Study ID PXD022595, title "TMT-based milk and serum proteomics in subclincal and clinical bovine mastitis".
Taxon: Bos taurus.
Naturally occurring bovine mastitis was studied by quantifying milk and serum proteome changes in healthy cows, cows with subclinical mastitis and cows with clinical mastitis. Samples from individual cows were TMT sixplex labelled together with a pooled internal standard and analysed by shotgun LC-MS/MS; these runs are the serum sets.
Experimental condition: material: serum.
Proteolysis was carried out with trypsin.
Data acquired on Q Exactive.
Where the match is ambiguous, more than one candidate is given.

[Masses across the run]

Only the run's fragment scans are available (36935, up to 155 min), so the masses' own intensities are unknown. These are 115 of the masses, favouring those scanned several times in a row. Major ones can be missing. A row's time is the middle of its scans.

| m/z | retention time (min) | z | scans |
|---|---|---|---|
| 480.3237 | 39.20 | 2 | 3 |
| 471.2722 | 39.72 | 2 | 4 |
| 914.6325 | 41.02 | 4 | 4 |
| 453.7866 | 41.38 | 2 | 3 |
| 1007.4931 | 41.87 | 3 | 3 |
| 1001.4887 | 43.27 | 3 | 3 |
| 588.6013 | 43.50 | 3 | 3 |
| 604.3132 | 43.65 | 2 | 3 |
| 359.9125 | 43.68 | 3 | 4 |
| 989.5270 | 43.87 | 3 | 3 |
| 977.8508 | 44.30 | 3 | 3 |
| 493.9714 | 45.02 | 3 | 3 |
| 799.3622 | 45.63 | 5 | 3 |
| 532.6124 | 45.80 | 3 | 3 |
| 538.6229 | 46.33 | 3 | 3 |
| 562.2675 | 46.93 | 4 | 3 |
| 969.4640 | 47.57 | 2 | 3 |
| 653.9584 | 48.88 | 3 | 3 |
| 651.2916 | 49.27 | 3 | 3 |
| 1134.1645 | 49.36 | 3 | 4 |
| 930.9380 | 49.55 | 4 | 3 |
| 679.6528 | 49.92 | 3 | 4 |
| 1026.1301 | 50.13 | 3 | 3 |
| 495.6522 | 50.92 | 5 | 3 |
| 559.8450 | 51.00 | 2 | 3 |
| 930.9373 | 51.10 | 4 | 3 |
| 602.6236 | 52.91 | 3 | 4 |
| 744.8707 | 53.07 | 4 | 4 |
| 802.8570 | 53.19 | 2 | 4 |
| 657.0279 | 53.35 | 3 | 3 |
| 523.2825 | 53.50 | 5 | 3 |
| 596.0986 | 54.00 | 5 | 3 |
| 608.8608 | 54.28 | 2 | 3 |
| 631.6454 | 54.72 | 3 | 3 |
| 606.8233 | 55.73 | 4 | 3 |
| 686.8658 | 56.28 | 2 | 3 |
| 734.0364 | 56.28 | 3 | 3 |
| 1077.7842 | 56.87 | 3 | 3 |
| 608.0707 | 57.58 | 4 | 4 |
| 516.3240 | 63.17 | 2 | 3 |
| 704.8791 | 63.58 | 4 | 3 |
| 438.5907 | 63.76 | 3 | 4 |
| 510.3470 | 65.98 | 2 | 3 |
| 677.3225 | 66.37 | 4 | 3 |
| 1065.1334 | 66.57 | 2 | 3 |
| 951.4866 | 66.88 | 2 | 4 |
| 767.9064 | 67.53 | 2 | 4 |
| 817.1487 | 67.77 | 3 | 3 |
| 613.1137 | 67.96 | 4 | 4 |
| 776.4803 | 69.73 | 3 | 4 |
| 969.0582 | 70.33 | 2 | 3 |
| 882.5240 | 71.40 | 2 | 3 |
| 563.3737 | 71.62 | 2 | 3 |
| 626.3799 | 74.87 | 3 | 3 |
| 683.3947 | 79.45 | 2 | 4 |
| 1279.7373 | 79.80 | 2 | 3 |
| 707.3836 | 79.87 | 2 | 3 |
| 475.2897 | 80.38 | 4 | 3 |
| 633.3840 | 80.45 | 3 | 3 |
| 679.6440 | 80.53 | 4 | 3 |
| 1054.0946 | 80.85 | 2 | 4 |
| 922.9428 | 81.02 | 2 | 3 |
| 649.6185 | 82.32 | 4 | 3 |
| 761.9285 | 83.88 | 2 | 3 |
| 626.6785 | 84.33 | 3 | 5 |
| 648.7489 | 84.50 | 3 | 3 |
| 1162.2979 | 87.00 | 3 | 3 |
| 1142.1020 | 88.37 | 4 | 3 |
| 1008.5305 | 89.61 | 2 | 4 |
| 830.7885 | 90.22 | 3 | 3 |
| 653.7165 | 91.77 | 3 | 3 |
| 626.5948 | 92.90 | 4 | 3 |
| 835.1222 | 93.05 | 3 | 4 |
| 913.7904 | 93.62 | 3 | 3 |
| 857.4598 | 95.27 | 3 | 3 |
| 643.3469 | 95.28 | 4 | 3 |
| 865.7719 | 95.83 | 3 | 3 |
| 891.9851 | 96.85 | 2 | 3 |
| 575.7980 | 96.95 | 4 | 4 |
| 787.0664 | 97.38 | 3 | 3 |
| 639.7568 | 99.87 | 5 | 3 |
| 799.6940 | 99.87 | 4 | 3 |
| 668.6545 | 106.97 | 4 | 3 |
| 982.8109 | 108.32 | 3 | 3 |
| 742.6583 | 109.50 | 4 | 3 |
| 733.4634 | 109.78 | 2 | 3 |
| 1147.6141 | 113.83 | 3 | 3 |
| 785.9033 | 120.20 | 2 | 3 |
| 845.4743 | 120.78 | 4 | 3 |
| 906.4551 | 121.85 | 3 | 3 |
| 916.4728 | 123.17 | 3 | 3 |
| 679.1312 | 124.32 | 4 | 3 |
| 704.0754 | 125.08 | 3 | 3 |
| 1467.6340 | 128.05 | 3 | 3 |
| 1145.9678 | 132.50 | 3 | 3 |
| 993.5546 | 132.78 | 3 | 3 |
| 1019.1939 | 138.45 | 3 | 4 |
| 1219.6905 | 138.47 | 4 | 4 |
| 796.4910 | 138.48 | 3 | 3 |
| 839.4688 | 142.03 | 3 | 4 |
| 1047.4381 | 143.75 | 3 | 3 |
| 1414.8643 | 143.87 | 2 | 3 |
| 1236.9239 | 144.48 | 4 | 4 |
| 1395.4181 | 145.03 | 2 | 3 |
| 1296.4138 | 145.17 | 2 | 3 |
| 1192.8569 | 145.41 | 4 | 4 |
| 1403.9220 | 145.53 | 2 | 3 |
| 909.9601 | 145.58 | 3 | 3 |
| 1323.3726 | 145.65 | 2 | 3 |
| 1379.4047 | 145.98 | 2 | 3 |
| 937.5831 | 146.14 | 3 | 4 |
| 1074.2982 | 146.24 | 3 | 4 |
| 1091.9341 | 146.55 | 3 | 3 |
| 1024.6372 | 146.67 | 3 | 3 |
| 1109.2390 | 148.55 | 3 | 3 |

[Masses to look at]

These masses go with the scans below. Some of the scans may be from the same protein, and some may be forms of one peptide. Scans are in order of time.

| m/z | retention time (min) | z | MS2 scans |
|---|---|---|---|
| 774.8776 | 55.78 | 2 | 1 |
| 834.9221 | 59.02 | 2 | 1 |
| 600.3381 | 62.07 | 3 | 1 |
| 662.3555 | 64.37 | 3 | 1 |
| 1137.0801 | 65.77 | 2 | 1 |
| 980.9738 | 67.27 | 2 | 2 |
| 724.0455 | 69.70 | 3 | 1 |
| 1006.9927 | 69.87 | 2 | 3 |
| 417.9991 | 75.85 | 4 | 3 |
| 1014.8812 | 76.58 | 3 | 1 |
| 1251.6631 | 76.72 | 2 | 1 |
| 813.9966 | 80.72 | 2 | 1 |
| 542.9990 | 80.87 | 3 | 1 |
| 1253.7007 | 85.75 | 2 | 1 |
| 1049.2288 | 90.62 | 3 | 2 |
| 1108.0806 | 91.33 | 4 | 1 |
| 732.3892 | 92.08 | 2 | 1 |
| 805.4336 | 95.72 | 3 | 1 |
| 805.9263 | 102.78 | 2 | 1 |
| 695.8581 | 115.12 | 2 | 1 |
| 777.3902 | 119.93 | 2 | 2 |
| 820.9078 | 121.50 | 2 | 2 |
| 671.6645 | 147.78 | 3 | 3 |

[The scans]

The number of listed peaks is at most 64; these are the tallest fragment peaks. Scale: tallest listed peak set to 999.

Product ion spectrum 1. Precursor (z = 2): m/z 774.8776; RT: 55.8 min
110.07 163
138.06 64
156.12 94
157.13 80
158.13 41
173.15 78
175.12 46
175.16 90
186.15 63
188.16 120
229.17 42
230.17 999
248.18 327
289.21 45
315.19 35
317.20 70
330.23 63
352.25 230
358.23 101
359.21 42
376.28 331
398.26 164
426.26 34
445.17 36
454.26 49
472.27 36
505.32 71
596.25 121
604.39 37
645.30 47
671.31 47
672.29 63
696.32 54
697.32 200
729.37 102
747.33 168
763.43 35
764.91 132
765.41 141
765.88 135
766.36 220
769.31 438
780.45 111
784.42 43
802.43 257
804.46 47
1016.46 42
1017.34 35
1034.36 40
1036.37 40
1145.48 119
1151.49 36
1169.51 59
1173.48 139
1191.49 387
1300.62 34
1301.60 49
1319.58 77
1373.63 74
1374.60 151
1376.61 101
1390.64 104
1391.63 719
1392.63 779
Putative IDs:
- [TMT6plex]-QNC[Carbamidomethyl]DQFEK[TMT6plex] plus a sodium ion in place of a proton (+21.982 Da), site not determined | 90%
Protein: Albumin (ALB, P02769)
Peak assignments:
230.17: cleaved tag
330.23: a1
358.23: b1
376.28: y1
454.26: b2-H2O
472.27: b2
505.32: y2
765.88: precursor-H2O++
766.36: precursor-NH3++
769.31: b4
780.45: y4
1145.48: a7
1173.48: b7

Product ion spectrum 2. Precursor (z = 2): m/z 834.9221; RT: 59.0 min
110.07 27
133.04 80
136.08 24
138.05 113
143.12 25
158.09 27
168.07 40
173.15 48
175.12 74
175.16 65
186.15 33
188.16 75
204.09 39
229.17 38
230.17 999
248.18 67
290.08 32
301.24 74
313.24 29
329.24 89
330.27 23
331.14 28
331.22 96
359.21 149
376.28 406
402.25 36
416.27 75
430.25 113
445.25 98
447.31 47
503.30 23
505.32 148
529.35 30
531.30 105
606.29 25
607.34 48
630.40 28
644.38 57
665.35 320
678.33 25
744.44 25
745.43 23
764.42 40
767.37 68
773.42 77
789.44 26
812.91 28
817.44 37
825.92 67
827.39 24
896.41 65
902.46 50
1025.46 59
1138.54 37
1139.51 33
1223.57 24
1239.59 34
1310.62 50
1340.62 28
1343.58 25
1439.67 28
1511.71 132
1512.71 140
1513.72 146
Putative IDs:
- [TMT6plex]-EATLEEC[Carbamidomethyl]C[Carbamidomethyl]AK[TMT6plex] | 99%
Protein: Albumin (ALB, P02769)
Peak assignments:
133.04: immonium C(cam)
230.17: cleaved tag
331.22: a1
359.21: b1
376.28: y1
402.25: a2
430.25: b2
447.31: y2
503.30: a3
531.30: b3
607.34: y3
644.38: b4
745.43: a5
767.37: y4
773.42: b5
825.92: precursor-H2O++
896.41: y5
902.46: b6
1025.46: y6
1138.54: y7
1239.59: y8
1310.62: y9

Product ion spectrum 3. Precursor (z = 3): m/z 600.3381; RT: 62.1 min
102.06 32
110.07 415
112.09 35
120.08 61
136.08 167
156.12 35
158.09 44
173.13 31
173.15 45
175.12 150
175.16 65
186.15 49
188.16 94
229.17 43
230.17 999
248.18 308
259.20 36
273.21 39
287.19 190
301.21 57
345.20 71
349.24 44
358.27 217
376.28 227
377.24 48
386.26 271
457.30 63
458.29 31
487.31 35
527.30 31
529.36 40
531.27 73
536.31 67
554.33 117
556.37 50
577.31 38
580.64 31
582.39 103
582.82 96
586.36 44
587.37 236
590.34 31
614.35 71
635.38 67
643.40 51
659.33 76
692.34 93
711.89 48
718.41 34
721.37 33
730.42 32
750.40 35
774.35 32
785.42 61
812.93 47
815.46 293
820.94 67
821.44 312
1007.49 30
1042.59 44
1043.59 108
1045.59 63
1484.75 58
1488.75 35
Putative IDs:
- [TMT6plex]-FAEDK[TMT6plex]DVC[Carbamidomethyl]K[TMT6plex] | 90%
Protein: Albumin (ALB, P02769)
Peak assignments:
102.06: immonium E
120.08: immonium F
230.17: cleaved tag
349.24: a1
358.27: y1-H2O
376.28: y1
377.24: b1
536.31: y2
554.33: y5++
577.31: b3
582.82: b6++
635.38: y3
692.34: b4
711.89: y8++
750.40: y4

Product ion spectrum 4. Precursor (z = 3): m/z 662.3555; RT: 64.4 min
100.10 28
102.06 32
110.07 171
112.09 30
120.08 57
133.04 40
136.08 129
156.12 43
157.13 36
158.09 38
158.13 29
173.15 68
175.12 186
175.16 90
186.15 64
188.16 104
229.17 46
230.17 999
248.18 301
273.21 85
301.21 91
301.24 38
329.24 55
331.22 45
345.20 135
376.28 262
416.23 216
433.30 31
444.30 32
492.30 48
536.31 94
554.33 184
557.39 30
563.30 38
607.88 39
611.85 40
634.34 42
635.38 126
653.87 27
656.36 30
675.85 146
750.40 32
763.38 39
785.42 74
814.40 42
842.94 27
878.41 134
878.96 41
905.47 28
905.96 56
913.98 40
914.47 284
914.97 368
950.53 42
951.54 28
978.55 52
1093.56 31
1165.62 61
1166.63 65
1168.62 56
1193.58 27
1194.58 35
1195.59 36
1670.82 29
Compared with scan 3, this peptide measures about 186.05 Da heavier. Recurring here: scan 3's y1, y2, y3, y4 and y5++. Shifted by that mass, divided by the ion's charge: that scan's b1 to 563.30 (b3 here), b3 to 763.38 (b5 here), b4 to 878.41 (b6 here), b6++ to 675.85 (b8++ here).
Putative IDs:
- [TMT6plex]-ADFAEDK[TMT6plex]DVC[Carbamidomethyl]K[TMT6plex] | 99%
Protein: Albumin (ALB, P02769)
Peak assignments:
102.06: immonium E
120.08: immonium F
133.04: immonium C(cam)
230.17: cleaved tag
273.21: a1
301.21: b1
376.28: y1
416.23: b2
536.31: y2
554.33: y5++
563.30: b3
611.85: y6++
634.34: b4
635.38: y3
675.85: b8++
750.40: y4
763.38: b5
785.42: y9++
842.94: y10++
878.41: b6

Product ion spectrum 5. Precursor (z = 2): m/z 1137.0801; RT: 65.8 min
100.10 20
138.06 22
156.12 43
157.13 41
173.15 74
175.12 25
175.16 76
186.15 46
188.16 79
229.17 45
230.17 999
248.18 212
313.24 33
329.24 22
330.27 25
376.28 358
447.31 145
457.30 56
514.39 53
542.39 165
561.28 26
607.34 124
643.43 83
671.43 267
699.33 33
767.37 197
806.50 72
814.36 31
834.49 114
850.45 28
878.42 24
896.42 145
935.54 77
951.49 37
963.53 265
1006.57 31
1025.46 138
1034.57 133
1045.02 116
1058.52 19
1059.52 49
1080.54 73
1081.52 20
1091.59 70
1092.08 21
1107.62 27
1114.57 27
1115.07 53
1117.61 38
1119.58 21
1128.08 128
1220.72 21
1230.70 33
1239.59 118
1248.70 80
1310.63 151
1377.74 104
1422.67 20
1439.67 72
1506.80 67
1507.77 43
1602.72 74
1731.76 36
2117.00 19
Against scan 2, the neutral mass is about 604.32 Da heavier. Shared peaks include that scan's y1, y2, y3, y4, y5, y6, y8 and y9. Moved by the same mass: that scan's b1 to 963.53 (b6 here), b2 to 1034.57 (b7 here), b4 to 1248.70 (b9 here), b5 to 1377.74 (b10 here), b6 to 1506.80 (b11 here).
Putative IDs:
- LAK[TMT6plex]EYEATLEEC[Carbamidomethyl]C[Carbamidomethyl]AK[TMT6plex] | 99%
Protein: Albumin (ALB, P02769)
Peak assignments:
157.13: a2
230.17: cleaved tag
376.28: y1
447.31: y2
514.39: a3
542.39: b3
607.34: y3
643.43: a4
671.43: b4
767.37: y4
806.50: a5
834.49: b5
896.42: y5
935.54: a6
963.53: b6
1006.57: a7
1025.46: y6
1034.57: b7
1045.02: y13++
1080.54: y14++
1117.61: b8-H2O
1128.08: precursor-H2O++
1230.70: b9-H2O
1239.59: y8
1248.70: b9
1310.63: y9
1377.74: b10
1439.67: y10
1506.80: b11
1602.72: y11
1731.76: y12

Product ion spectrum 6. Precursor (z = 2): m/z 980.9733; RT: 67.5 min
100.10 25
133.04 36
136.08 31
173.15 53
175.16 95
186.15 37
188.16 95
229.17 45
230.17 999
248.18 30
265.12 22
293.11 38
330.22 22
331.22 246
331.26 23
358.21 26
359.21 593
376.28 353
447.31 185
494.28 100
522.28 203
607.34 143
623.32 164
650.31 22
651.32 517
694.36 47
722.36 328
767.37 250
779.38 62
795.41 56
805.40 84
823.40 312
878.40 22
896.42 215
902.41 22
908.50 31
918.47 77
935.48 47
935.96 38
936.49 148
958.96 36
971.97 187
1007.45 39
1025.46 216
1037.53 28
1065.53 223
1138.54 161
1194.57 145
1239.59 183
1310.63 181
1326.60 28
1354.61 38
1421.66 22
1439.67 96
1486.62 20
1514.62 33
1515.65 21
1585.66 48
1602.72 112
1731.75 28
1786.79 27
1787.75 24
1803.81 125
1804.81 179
Compared with scan 2, this peptide measures about 292.10 Da heavier. The peaks in common include scan 2's y2, y3, y4, y5, y6, y7, y8 and y9. Shifted by that mass: that scan's b2 to 722.36 (b4 here), b3 to 823.40 (b5 here), b4 to 936.49 (b6 here), b5 to 1065.53 (b7 here), b6 to 1194.57 (b8 here).
Putative IDs:
- [TMT6plex]-EYEATLEEC[Carbamidomethyl]C[Carbamidomethyl]AK[TMT6plex] | 99%
Protein: Albumin (ALB, P02769)
Peak assignments:
133.04: immonium C(cam)
136.08: immonium Y
230.17: cleaved tag
265.12: int. YE-CO
293.11: int. YE
331.22: a1
359.21: b1
376.28: y1
447.31: y2
494.28: a2
522.28: b2
607.34: y3
623.32: a3
651.32: b3
694.36: a4
722.36: b4
767.37: y4
795.41: a5
805.40: b5-H2O
823.40: b5
878.40: y5-H2O
896.42: y5
908.50: a6
918.47: b6-H2O
936.49: b6
971.97: precursor-H2O++
1007.45: y6-H2O
1025.46: y6
1037.53: a7
1065.53: b7
1138.54: y7
1194.57: b8
1239.59: y8
1310.63: y9
1326.60: a9
1354.61: b9
1421.66: y10-H2O
1439.67: y10
1585.66: b11
1602.72: y11

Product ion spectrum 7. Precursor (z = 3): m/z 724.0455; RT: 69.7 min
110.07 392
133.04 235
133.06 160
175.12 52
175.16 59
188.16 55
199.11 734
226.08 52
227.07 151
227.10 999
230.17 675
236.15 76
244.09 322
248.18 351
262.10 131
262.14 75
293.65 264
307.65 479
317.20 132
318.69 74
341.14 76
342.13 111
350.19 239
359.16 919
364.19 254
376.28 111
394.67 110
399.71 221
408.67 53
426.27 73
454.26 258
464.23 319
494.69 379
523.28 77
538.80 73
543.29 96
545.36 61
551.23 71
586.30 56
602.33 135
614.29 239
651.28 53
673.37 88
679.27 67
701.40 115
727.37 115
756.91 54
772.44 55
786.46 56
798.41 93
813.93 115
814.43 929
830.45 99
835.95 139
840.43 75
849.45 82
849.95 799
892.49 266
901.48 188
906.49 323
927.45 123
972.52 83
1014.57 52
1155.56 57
Putative IDs:
- [TMT6plex]-SHC[Carbamidomethyl]IAEVEK[TMT6plex]DAIPEN | 99%
Protein: Albumin (ALB, P02769)
Peak assignments:
110.07: immonium H
133.04: immonium C(cam)
133.06: y1
199.11: int. PE-CO
227.10: int. PE
230.17: cleaved tag
244.09: y2-H2O
262.10: y2
307.65: b3++
317.20: b1
341.14: y3-H2O
342.13: y3-NH3
359.16: y3
364.19: b4++
399.71: b5++
426.27: a2
454.26: b2
464.23: b6++
586.30: a3
602.33: int. EK[TMT6plex]D
614.29: b3
673.37: int. EK[TMT6plex]DA
701.40: int. VEK[TMT6plex]D
727.37: b4
756.91: b9++
798.41: b5
814.43: b10++
849.95: b11++
906.49: b12++
927.45: b6
1155.56: b8

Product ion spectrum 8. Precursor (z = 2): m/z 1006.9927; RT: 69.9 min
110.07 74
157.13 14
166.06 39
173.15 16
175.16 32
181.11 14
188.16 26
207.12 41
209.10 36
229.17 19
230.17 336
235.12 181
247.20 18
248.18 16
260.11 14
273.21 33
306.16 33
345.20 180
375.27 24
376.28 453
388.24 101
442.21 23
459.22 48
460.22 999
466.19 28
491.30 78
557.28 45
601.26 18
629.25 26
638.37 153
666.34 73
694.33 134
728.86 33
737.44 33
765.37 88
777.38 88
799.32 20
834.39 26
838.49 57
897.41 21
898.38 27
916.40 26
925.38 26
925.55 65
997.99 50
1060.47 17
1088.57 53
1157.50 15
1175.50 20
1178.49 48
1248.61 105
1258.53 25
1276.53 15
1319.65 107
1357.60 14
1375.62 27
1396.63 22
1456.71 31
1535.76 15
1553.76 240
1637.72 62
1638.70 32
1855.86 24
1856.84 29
Putative IDs:
- [TMT6plex]-DDPHAC[Carbamidomethyl]YSTVFDK[TMT6plex] | 99%
Protein: Albumin (ALB, P02769)
Peak assignments:
110.07: immonium H
181.11: int. HA-CO
207.12: int. PH-CO
209.10: int. HA
230.17: cleaved tag
235.12: int. PH
306.16: int. PHA
345.20: b1
376.28: y1
442.21: b2-H2O
460.22: b2
466.19: int. PHAC[Carbamidomethyl]
491.30: y2
557.28: b3
629.25: int. PHAC[Carbamidomethyl]Y
638.37: y3
666.34: a4
694.33: b4
728.86: y10++
737.44: y4
765.37: b5
777.38: y11++
838.49: y5
997.99: precursor-H2O++
1088.57: y7
1175.50: b8
1248.61: y8
1258.53: b9-H2O
1319.65: y9
1357.60: b10-H2O
1375.62: b10
1456.71: y10
1535.76: y11-H2O
1553.76: y11
1637.72: b12

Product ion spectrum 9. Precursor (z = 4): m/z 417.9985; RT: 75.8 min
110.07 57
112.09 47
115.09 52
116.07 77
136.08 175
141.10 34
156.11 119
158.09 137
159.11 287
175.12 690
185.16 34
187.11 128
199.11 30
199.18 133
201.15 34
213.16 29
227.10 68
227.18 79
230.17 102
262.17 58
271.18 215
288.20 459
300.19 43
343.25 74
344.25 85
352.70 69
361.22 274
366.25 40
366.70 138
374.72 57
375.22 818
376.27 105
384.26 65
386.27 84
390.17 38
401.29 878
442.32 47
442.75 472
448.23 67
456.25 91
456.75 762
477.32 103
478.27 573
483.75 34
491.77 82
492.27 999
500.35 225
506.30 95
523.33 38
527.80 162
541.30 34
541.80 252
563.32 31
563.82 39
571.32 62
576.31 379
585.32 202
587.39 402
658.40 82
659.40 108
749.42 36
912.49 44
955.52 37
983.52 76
Putative IDs:
- [TMT6plex]-RHPEYAVSVLLR | 99%
Protein: Albumin (ALB, P02769)
Peak assignments:
110.07: immonium H
112.09: immonium R-NH3
136.08: immonium Y
158.09: y1-NH3
159.11: int. VS-CO
175.12: y1
185.16: int. VL-CO
187.11: int. VS
199.11: int. PE-CO
199.18: int. LL-CO
201.15: y3++
213.16: int. VL
227.10: int. PE
227.18: int. LL
230.17: cleaved tag
262.17: b2++
271.18: y2-NH3
288.20: y2
300.19: int. SVL
366.70: b4-NH3++
375.22: b4++
384.26: y3-NH3
386.27: b1
390.17: int. PEY
401.29: y3
448.23: b5-NH3++
456.75: b5++
483.75: b6-NH3++
492.27: b6++
500.35: y4
506.30: b2-NH3
523.33: b2
541.80: b7++
576.31: b8-H2O++
585.32: b8++
587.39: y5
749.42: b4
912.49: b5
983.52: b6

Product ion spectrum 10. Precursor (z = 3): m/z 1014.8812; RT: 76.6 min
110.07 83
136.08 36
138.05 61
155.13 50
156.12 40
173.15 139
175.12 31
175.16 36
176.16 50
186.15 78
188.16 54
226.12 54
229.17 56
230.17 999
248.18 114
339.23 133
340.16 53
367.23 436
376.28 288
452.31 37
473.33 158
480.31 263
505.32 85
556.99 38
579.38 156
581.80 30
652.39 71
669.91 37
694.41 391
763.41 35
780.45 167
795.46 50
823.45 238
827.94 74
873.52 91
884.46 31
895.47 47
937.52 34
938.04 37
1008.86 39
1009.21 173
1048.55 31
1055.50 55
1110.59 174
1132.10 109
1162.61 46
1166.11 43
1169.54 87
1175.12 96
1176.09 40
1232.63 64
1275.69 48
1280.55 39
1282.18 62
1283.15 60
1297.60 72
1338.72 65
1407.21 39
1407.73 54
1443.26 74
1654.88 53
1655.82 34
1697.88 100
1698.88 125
Compared with scan 1, this peptide measures about 1493.88 Da heavier. The peaks in common include scan 1's y1, y2 and y4.
Putative IDs:
- [TMT6plex]-HLVDEPQNLIK[TMT6plex]QNC[Carbamidomethyl]DQFEK[TMT6plex] | 99%
Protein: Albumin (ALB, P02769)
Peak assignments:
110.07: immonium H
226.12: int. PQ
230.17: cleaved tag
339.23: a1
340.16: int. PQN
367.23: b1
376.28: y1
452.31: a2
480.31: b2
505.32: y2
579.38: b3
581.80: b8++
652.39: y3
694.41: b4
763.41: y4-NH3
780.45: y4
795.46: a5
823.45: b5
827.94: y9++
873.52: b11++
895.47: y5
1009.21: precursor-NH3+++
1048.55: b7
1055.50: y6
1110.59: y14++
1132.10: b15++
1162.61: b8
1166.11: y15-H2O++
1169.54: y7
1175.12: y15++
1232.63: y16++
1275.69: b9
1282.18: y17++
1297.60: y8
1338.72: y18++
1654.88: y9

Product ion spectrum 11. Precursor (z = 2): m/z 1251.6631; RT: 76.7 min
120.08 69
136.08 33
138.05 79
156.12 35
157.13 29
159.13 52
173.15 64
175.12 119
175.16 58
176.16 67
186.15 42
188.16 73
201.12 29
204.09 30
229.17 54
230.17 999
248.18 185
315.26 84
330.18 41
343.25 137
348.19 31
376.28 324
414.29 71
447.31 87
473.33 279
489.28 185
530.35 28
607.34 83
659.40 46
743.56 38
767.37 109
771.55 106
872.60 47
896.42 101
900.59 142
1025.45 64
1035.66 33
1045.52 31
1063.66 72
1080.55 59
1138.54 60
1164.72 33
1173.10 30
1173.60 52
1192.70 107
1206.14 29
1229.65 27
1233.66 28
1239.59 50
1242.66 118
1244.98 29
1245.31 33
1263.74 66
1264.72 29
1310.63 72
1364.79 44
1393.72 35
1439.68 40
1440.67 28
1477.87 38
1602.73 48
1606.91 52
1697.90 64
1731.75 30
Compared with scan 5, this peptide measures about 229.17 Da heavier. Shared peaks include that scan's y5, y6, y8, y9, y10, y11, y12 and y14++. Shifted by that mass: that scan's b3 to 771.55, b4 to 900.59, b5 to 1063.66, b6 to 1192.70, b7 to 1263.74.
Putative IDs:
- [TMT6plex]-LAK[TMT6plex]EYEATLEEC[Carbamidomethyl]C[Carbamidomethyl]AK[TMT6plex] | 99%
Protein: Albumin (ALB, P02769)
Peak assignments:
136.08: immonium Y
230.17: cleaved tag
315.26: a1
343.25: b1
376.28: y1
414.29: b2
447.31: y2
607.34: y3
743.56: a3
767.37: y4
771.55: b3
872.60: a4
896.42: y5
900.59: b4
1025.45: y6
1035.66: a5
1063.66: b5
1080.55: y14++
1138.54: y7
1192.70: b6
1239.59: y8
1242.66: precursor-H2O++
1263.74: b7
1310.63: y9
1364.79: b8
1439.68: y10
1477.87: b9
1602.73: y11
1606.91: b10
1731.75: y12

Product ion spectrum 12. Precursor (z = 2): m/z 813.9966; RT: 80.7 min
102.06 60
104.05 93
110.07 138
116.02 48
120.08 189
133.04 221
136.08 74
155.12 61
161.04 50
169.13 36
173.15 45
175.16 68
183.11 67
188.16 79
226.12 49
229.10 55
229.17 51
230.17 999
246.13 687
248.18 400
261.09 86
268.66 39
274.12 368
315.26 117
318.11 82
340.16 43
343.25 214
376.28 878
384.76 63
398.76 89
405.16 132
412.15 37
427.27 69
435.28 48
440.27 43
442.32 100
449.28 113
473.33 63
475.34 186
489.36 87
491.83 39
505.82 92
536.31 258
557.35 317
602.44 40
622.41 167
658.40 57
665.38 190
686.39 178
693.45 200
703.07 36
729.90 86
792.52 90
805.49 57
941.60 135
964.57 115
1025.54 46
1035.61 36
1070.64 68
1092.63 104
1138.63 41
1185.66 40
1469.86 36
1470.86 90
Putative IDs:
- [TMT6plex]-LVDEPQNLIK[TMT6plex] | 99%
Protein: Albumin (ALB, P02769)
Peak assignments:
102.06: immonium E
230.17: cleaved tag
315.26: a1
340.16: int. PQN
343.25: b1
376.28: y1
442.32: b2
489.36: y2
557.35: b3
602.44: y3
658.40: a4
686.39: b4
805.49: precursor-NH3++
941.60: y6
1025.54: b7
1070.64: y7
1138.63: b8
1185.66: y8

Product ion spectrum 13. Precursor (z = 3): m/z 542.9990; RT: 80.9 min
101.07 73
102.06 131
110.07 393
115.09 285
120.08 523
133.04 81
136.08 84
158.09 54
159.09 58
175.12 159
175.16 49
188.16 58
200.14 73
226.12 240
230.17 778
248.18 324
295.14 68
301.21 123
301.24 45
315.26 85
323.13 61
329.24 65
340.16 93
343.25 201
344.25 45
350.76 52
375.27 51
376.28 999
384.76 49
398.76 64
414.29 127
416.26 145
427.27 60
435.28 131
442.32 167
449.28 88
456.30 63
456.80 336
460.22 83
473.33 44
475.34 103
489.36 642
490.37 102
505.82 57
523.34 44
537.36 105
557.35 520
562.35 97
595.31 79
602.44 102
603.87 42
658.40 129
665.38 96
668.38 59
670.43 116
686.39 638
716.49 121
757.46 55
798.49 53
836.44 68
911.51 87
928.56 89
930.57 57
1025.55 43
Same neutral mass as scan 12, in a different charge state and at about the same time. The peaks in common include scan 12's b1, b2, b3, b4, b7, y1, y2 and y3.
Putative IDs:
- [TMT6plex]-LVDEPQNLIK[TMT6plex] | 99%
Protein: Albumin (ALB, P02769)
Peak assignments:
101.07: immonium Q
102.06: immonium E
230.17: cleaved tag
315.26: a1
340.16: int. PQN
343.25: b1
376.28: y1
442.32: b2
489.36: y2
557.35: b3
602.44: y3
658.40: a4
668.38: b4-H2O
686.39: b4
716.49: y4
911.51: b6
1025.55: b7

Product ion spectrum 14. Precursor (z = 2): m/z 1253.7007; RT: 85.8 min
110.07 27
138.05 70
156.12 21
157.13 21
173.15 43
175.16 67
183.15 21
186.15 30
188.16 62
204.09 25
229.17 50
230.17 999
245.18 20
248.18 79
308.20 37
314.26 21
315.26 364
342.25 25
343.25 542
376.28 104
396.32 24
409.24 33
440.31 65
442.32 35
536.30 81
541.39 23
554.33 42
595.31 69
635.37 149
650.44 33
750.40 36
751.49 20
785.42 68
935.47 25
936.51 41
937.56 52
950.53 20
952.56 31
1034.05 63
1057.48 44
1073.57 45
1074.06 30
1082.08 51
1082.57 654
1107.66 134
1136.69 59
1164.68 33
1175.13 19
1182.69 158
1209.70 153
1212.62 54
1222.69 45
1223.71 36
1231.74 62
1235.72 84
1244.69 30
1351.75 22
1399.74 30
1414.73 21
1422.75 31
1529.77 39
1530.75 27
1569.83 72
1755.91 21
Against scan 4, this peptide measures about 521.34 Da heavier. Shared peaks include that scan's y1, y2, y3, y4 and y9++. Shifted by that mass, divided by the ion's charge: that scan's b2 to 937.56 (b7 here), b6 to 1399.74 (b11 here), b8++ to 936.51 (b13++ here).
Putative IDs:
- [TMT6plex]-LPPLTADFAEDK[TMT6plex]DVC[Carbamidomethyl]K[TMT6plex] | 99%
Protein: Albumin (ALB, P02769)
Peak assignments:
230.17: cleaved tag
308.20: int. PPL
315.26: a1
343.25: b1
376.28: y1
409.24: int. PPLT
440.31: b2
536.30: y2
595.31: int. PPLTAD
635.37: y3
650.44: b4
750.40: y4
751.49: b5
785.42: y9++
936.51: b13++
937.56: b7
1034.05: y14++
1073.57: y15-H2O++
1074.06: y15-NH3++
1082.57: y15++
1107.66: y5
1222.69: y6
1244.69: precursor-H2O++
1399.74: b11
1569.83: y9
1755.91: y11

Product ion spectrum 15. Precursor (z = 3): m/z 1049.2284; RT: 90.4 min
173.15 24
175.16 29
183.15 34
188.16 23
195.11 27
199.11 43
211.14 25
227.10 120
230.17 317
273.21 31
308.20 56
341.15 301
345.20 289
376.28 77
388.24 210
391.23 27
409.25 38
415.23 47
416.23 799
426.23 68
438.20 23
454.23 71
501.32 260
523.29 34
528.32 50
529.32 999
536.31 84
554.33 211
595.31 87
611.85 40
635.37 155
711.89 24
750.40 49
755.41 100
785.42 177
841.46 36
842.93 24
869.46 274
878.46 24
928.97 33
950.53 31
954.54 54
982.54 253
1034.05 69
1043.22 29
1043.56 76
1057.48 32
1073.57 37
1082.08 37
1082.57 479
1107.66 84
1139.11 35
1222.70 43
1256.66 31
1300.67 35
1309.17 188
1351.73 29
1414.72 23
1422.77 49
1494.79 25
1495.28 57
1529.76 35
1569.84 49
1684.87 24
Compared with scan 14, this peptide measures about 639.28 Da heavier. Recurring here: scan 14's y2, y3, y4, y5, y9, y9++, y14++ and y15++. Shifted by that mass: that scan's b1 to 982.54 (b7 here).
Putative IDs:
- [TMT6plex]-DAIPENLPPLTADFAEDK[TMT6plex]DVC[Carbamidomethyl]K[TMT6plex] | 99%
Protein: Albumin (ALB, P02769)
Peak assignments:
183.15: int. IP-CO
195.11: int. PP
199.11: int. PE-CO
211.14: int. IP
227.10: int. PE
230.17: cleaved tag
308.20: int. LPP
341.15: int. PEN
345.20: b1
376.28: y1
388.24: a2
416.23: b2
454.23: int. IPEN
501.32: a3
529.32: b3
536.31: y2
554.33: y5++
595.31: int. PPLTAD
611.85: y6++
635.37: y3
711.89: y8++
750.40: y4
755.41: b5
785.42: y9++
841.46: a6
842.93: y10++
869.46: b6
878.46: y11++
928.97: y12++
954.54: a7
982.54: b7
1034.05: y14++
1043.22: precursor-H2O+++
1043.56: precursor-NH3+++
1073.57: y15-H2O++
1082.57: y15++
1107.66: y5
1139.11: y16++
1300.67: y19-NH3++
1309.17: y19++
1351.73: y7
1422.77: y8
1569.84: y9
1684.87: y10

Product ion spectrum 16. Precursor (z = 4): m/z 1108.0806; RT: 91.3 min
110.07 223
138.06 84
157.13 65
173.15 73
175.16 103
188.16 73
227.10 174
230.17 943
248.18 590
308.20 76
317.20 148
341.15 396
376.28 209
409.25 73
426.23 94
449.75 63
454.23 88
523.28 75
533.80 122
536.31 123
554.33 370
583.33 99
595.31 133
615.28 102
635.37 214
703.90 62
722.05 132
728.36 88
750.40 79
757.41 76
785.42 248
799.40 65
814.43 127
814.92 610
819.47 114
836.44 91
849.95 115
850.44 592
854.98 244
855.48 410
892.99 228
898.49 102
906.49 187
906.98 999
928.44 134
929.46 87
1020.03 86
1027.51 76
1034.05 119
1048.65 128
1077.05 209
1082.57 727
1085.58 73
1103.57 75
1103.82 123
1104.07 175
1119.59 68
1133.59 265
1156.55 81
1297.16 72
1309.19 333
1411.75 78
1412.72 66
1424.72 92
Putative IDs: unknown

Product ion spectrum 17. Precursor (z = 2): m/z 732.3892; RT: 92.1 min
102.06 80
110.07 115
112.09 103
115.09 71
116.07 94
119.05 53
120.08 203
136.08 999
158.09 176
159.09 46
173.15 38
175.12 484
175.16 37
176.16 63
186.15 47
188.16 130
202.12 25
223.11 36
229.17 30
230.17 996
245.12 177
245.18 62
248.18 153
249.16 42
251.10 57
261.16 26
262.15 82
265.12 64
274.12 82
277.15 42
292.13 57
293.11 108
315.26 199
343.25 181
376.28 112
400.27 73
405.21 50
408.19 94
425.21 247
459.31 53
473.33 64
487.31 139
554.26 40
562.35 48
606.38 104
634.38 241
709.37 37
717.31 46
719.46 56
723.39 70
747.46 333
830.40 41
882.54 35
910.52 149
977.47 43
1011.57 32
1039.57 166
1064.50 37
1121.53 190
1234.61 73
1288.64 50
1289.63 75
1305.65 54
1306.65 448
Putative IDs:
- [TMT6plex]-LGSFLYEYSR | 99%
Protein: Albumin (ALB, P02769)
Peak assignments:
102.06: immonium E
112.09: immonium R-NH3
120.08: immonium F
136.08: immonium Y
158.09: y1-NH3
175.12: y1
223.11: int. YS-CO
230.17: cleaved tag
245.12: y2-NH3
249.16: int. LY-CO
251.10: int. YS
261.16: int. FL
262.15: y2
265.12: int. YE-CO
274.12: int. GSF-H2O
277.15: int. LY
292.13: int. GSF
293.11: int. YE
315.26: a1
343.25: b1
400.27: b2
405.21: int. GSFL
408.19: y3-NH3
425.21: y3
459.31: a3
487.31: b3
554.26: y4
606.38: a4
634.38: b4
719.46: a5
723.39: precursor-H2O++
747.46: b5
830.40: y6
910.52: b6
977.47: y7
1011.57: a7
1039.57: b7
1064.50: y8
1121.53: y9

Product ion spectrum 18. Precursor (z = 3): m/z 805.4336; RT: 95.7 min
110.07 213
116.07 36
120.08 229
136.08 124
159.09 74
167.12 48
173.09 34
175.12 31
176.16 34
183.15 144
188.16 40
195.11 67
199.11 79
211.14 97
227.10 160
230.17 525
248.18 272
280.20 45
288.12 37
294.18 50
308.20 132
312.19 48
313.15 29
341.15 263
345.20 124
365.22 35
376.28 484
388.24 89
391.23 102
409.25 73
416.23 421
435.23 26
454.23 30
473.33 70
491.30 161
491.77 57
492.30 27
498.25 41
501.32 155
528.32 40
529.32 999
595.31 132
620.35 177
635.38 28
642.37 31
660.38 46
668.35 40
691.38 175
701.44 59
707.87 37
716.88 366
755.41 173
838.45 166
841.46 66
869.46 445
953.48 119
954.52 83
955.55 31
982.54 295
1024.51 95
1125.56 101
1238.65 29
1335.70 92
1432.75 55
Relative to scan 15, the neutral mass is about 731.38 Da lighter. Shared peaks include scan 15's b1, b2, b3, b5, b6, b7 and y1. Shifted by that mass, divided by the ion's charge: scan 15's y7 to 620.35 (y3 here), y8 to 691.38 (y4 here), y9 to 838.45 (y5 here), y10 to 953.48 (y6 here), y14++ to 668.35 (y10++ here).
Putative IDs:
- [TMT6plex]-DAIPENLPPLTADFAEDK[TMT6plex] | 99%
Protein: Albumin (ALB, P02769)
Peak assignments:
120.08: immonium F
167.12: int. PP-CO
173.09: int. TA
183.15: int. IP-CO
195.11: int. PP
199.11: int. PE-CO
211.14: int. IP
227.10: int. PE
230.17: cleaved tag
288.12: int. TAD
294.18: int. PLT-H2O
308.20: int. LPP
312.19: int. PLT
341.15: int. PEN
345.20: b1
376.28: y1
388.24: a2
416.23: b2
454.23: int. IPEN
491.30: y2
498.25: int. PLTAD
501.32: a3
529.32: b3
595.31: int. PPLTAD
620.35: y3
668.35: y10++
691.38: y4
707.87: y11-H2O++
716.88: y11++
755.41: b5
838.45: y5
841.46: a6
869.46: b6
953.48: y6
982.54: b7
1024.51: y7
1125.56: y8
1238.65: y9
1335.70: y10
1432.75: y11

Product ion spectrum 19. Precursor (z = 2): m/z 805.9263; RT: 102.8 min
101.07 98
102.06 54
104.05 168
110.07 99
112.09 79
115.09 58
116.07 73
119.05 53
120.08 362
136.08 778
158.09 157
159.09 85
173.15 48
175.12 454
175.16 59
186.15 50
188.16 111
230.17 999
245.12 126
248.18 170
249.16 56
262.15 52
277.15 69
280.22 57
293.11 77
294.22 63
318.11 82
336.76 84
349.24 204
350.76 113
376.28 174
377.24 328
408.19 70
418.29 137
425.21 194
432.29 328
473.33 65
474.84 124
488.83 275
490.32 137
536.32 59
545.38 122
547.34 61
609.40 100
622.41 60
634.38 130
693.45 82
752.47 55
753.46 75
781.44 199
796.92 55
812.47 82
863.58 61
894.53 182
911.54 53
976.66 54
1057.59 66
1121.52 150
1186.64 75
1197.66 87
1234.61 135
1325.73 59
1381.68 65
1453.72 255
Against scan 17, this peptide measures about 147.07 Da heavier. The peaks in common include that scan's y1, y2, y3 and y9. Moved by the same mass: scan 17's b1 to 490.32 (b2 here), b2 to 547.34 (b3 here), b3 to 634.38 (b4 here), b4 to 781.44 (b5 here), b5 to 894.53 (b6 here).
Putative IDs:
- [TMT6plex]-FLGSFLYEYSR | 99%
Protein: Albumin (ALB, P02769)
Peak assignments:
102.06: immonium E
112.09: immonium R-NH3
120.08: immonium F
136.08: immonium Y
158.09: y1-NH3
175.12: y1
230.17: cleaved tag
245.12: y2-NH3
249.16: int. LY-CO
262.15: y2
277.15: int. LY
293.11: int. YE
349.24: a1
377.24: b1
408.19: y3-NH3
425.21: y3
490.32: b2
547.34: b3
634.38: b4
781.44: b5
796.92: precursor-H2O++
894.53: b6
1057.59: b7
1121.52: y9
1186.64: b8
1234.61: y10

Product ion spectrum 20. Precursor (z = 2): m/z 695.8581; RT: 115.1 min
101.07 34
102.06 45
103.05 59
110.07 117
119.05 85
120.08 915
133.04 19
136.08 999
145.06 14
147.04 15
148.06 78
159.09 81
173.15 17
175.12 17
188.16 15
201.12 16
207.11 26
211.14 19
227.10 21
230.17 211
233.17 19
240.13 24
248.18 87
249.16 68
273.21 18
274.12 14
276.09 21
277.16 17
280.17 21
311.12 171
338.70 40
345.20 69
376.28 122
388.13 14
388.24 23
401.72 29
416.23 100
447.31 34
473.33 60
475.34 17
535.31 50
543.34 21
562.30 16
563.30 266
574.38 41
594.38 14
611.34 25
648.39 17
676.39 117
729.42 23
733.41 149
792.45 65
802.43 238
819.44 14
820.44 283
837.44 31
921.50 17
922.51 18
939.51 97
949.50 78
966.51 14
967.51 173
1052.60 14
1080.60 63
Putative IDs:
- [TMT6plex]-DAFLGSFLYE | 99%
Protein: Albumin (ALB, P02769)
Peak assignments:
102.06: immonium E
120.08: immonium F
136.08: immonium Y
145.06: int. GS
148.06: y1
230.17: cleaved tag
249.16: int. LY-CO
277.16: int. LY
311.12: y2
345.20: b1
388.24: a2
416.23: b2
535.31: a3
563.30: b3
648.39: a4
676.39: b4
733.41: b5
792.45: a6
802.43: b6-H2O
820.44: b6
939.51: a7
949.50: b7-H2O
967.51: b7
1052.60: a8
1080.60: b8

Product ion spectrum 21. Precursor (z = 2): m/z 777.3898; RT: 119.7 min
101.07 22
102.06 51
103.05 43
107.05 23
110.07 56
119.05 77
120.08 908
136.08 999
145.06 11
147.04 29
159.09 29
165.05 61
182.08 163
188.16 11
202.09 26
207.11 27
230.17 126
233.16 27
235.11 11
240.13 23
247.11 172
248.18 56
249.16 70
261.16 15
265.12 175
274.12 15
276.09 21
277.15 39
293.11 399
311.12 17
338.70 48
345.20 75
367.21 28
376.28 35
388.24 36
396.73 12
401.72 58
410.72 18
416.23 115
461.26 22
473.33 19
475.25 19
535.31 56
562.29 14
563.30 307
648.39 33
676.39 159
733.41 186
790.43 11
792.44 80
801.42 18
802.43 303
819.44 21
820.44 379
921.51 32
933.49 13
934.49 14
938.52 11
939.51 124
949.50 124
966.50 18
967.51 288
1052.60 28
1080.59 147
Compared with scan 20, this peptide measures about 163.06 Da heavier. Shared peaks include scan 20's b1, b2, b3, b4, b5, b6, b7 and b8. Shifted by that mass: that scan's y1 to 311.12 (y2 here).
Putative IDs:
- [TMT6plex]-DAFLGSFLYEY | 99%
Protein: Albumin (ALB, P02769)
Peak assignments:
102.06: immonium E
120.08: immonium F
136.08: immonium Y
145.06: int. GS
182.08: y1
207.11: int. SF-CO
230.17: cleaved tag
233.16: int. FL-CO
235.11: int. SF
249.16: int. LY-CO
261.16: int. FL
277.15: int. LY
293.11: y2-H2O
311.12: y2
345.20: b1
388.24: a2
416.23: b2
535.31: a3
563.30: b3
648.39: a4
676.39: b4
733.41: b5
792.44: a6
802.43: b6-H2O
820.44: b6
939.51: a7
949.50: b7-H2O
967.51: b7
1052.60: a8
1080.59: b8

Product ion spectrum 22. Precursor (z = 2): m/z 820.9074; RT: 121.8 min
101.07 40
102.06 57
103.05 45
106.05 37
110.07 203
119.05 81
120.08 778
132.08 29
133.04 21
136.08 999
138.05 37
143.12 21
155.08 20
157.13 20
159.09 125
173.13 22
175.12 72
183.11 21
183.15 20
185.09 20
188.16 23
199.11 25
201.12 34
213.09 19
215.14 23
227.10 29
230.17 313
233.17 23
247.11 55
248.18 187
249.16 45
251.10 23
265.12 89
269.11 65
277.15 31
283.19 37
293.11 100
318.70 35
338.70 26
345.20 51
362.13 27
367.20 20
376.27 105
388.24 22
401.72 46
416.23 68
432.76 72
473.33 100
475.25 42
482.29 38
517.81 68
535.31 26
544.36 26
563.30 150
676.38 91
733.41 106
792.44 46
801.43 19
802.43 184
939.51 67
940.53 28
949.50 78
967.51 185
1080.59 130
Against scan 21, the neutral mass is about 87.04 Da heavier. Shared peaks include that scan's b1, b2, b3, b4, b5, b7 and b8. Shifted by that mass: that scan's y1 to 269.11 (y2 here).
Putative IDs:
- [TMT6plex]-DAFLGSFLYEYS | 99%
Protein: Albumin (ALB, P02769)
Peak assignments:
102.06: immonium E
106.05: y1
120.08: immonium F
136.08: immonium Y
230.17: cleaved tag
249.16: int. LY-CO
251.10: y2-H2O
265.12: int. YE-CO
269.11: y2
277.15: int. LY
293.11: int. YE
345.20: b1
388.24: a2
416.23: b2
535.31: a3
563.30: b3
676.38: b4
733.41: b5
802.43: b6-H2O
939.51: a7
949.50: b7-H2O
967.51: b7
1080.59: b8

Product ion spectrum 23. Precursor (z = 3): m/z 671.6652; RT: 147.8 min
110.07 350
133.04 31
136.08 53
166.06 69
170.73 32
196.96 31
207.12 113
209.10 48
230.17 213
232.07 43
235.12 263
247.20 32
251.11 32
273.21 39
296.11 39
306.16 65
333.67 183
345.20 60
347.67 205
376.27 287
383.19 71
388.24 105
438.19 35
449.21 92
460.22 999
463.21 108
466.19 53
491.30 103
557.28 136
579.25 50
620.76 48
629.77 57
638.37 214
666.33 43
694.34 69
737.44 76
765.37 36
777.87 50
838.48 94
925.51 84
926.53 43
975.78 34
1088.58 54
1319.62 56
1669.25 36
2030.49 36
Same neutral mass as scan 8, in a different charge state, but 78 min later. Shared peaks include scan 8's b4, b5, y1, y2, y3, y4, y5 and y7.
Putative IDs:
- [TMT6plex]-DDPHAC[Carbamidomethyl]YSTVFDK[TMT6plex] | 99%
Protein: Albumin (ALB, P02769)
Peak assignments:
110.07: immonium H
133.04: immonium C(cam)
136.08: immonium Y
207.12: int. PH-CO
209.10: int. HA
230.17: cleaved tag
232.07: int. AC[Carbamidomethyl]
235.12: int. PH
306.16: int. PHA
345.20: b1
347.67: b4++
376.27: y1
383.19: b5++
460.22: b2
463.21: b6++
466.19: int. PHAC[Carbamidomethyl]
491.30: y2
557.28: b3
579.25: b8-H2O++
629.77: b9-H2O++
638.37: y3
694.34: b4
737.44: y4
765.37: b5
838.48: y5
925.51: y6
1088.58: y7

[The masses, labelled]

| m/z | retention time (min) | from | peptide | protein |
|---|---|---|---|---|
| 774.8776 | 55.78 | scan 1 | [TMT6plex]-QNC[Carbamidomethyl]DQFEK[TMT6plex] with a sodium ion in place of a proton (+21.982 Da); the site is not settled | ALB |
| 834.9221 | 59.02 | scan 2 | [TMT6plex]-EATLEEC[Carbamidomethyl]C[Carbamidomethyl]AK[TMT6plex] | ALB |
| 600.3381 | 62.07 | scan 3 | [TMT6plex]-FAEDK[TMT6plex]DVC[Carbamidomethyl]K[TMT6plex] | ALB |
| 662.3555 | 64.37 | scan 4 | [TMT6plex]-ADFAEDK[TMT6plex]DVC[Carbamidomethyl]K[TMT6plex] | ALB |
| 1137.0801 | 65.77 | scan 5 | LAK[TMT6plex]EYEATLEEC[Carbamidomethyl]C[Carbamidomethyl]AK[TMT6plex] | ALB |
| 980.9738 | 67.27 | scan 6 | [TMT6plex]-EYEATLEEC[Carbamidomethyl]C[Carbamidomethyl]AK[TMT6plex] | ALB |
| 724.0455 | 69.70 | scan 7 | [TMT6plex]-SHC[Carbamidomethyl]IAEVEK[TMT6plex]DAIPEN | ALB |
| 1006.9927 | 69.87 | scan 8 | [TMT6plex]-DDPHAC[Carbamidomethyl]YSTVFDK[TMT6plex] | ALB |
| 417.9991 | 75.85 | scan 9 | [TMT6plex]-RHPEYAVSVLLR | ALB |
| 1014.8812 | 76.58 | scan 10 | [TMT6plex]-HLVDEPQNLIK[TMT6plex]QNC[Carbamidomethyl]DQFEK[TMT6plex] | ALB |
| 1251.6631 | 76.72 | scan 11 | [TMT6plex]-LAK[TMT6plex]EYEATLEEC[Carbamidomethyl]C[Carbamidomethyl]AK[TMT6plex] | ALB |
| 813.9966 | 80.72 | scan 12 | [TMT6plex]-LVDEPQNLIK[TMT6plex] | ALB |
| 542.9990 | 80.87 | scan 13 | [TMT6plex]-LVDEPQNLIK[TMT6plex] | ALB |
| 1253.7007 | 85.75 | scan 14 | [TMT6plex]-LPPLTADFAEDK[TMT6plex]DVC[Carbamidomethyl]K[TMT6plex] | ALB |
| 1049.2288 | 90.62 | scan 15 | [TMT6plex]-DAIPENLPPLTADFAEDK[TMT6plex]DVC[Carbamidomethyl]K[TMT6plex] | ALB |
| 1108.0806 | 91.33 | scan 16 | unknown | - |
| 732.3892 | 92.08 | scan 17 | [TMT6plex]-LGSFLYEYSR | ALB |
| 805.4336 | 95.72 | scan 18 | [TMT6plex]-DAIPENLPPLTADFAEDK[TMT6plex] | ALB |
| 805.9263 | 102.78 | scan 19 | [TMT6plex]-FLGSFLYEYSR | ALB |
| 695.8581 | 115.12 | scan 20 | [TMT6plex]-DAFLGSFLYE | ALB |
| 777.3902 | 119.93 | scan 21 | [TMT6plex]-DAFLGSFLYEY | ALB |
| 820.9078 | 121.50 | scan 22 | [TMT6plex]-DAFLGSFLYEYS | ALB |
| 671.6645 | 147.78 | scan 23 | [TMT6plex]-DDPHAC[Carbamidomethyl]YSTVFDK[TMT6plex] | ALB |

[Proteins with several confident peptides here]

- Scans 1, 2, 3, 4, 5, 6, 7, 8, 9, 10, 11, 12, 13, 14, 15, 17, 18, 19, 20, 21, 22 and 23: 19 peptides of Albumin (ALB, P02769). These scans cover residues 310-340, 347-399 and 402-420 of its 607 residues.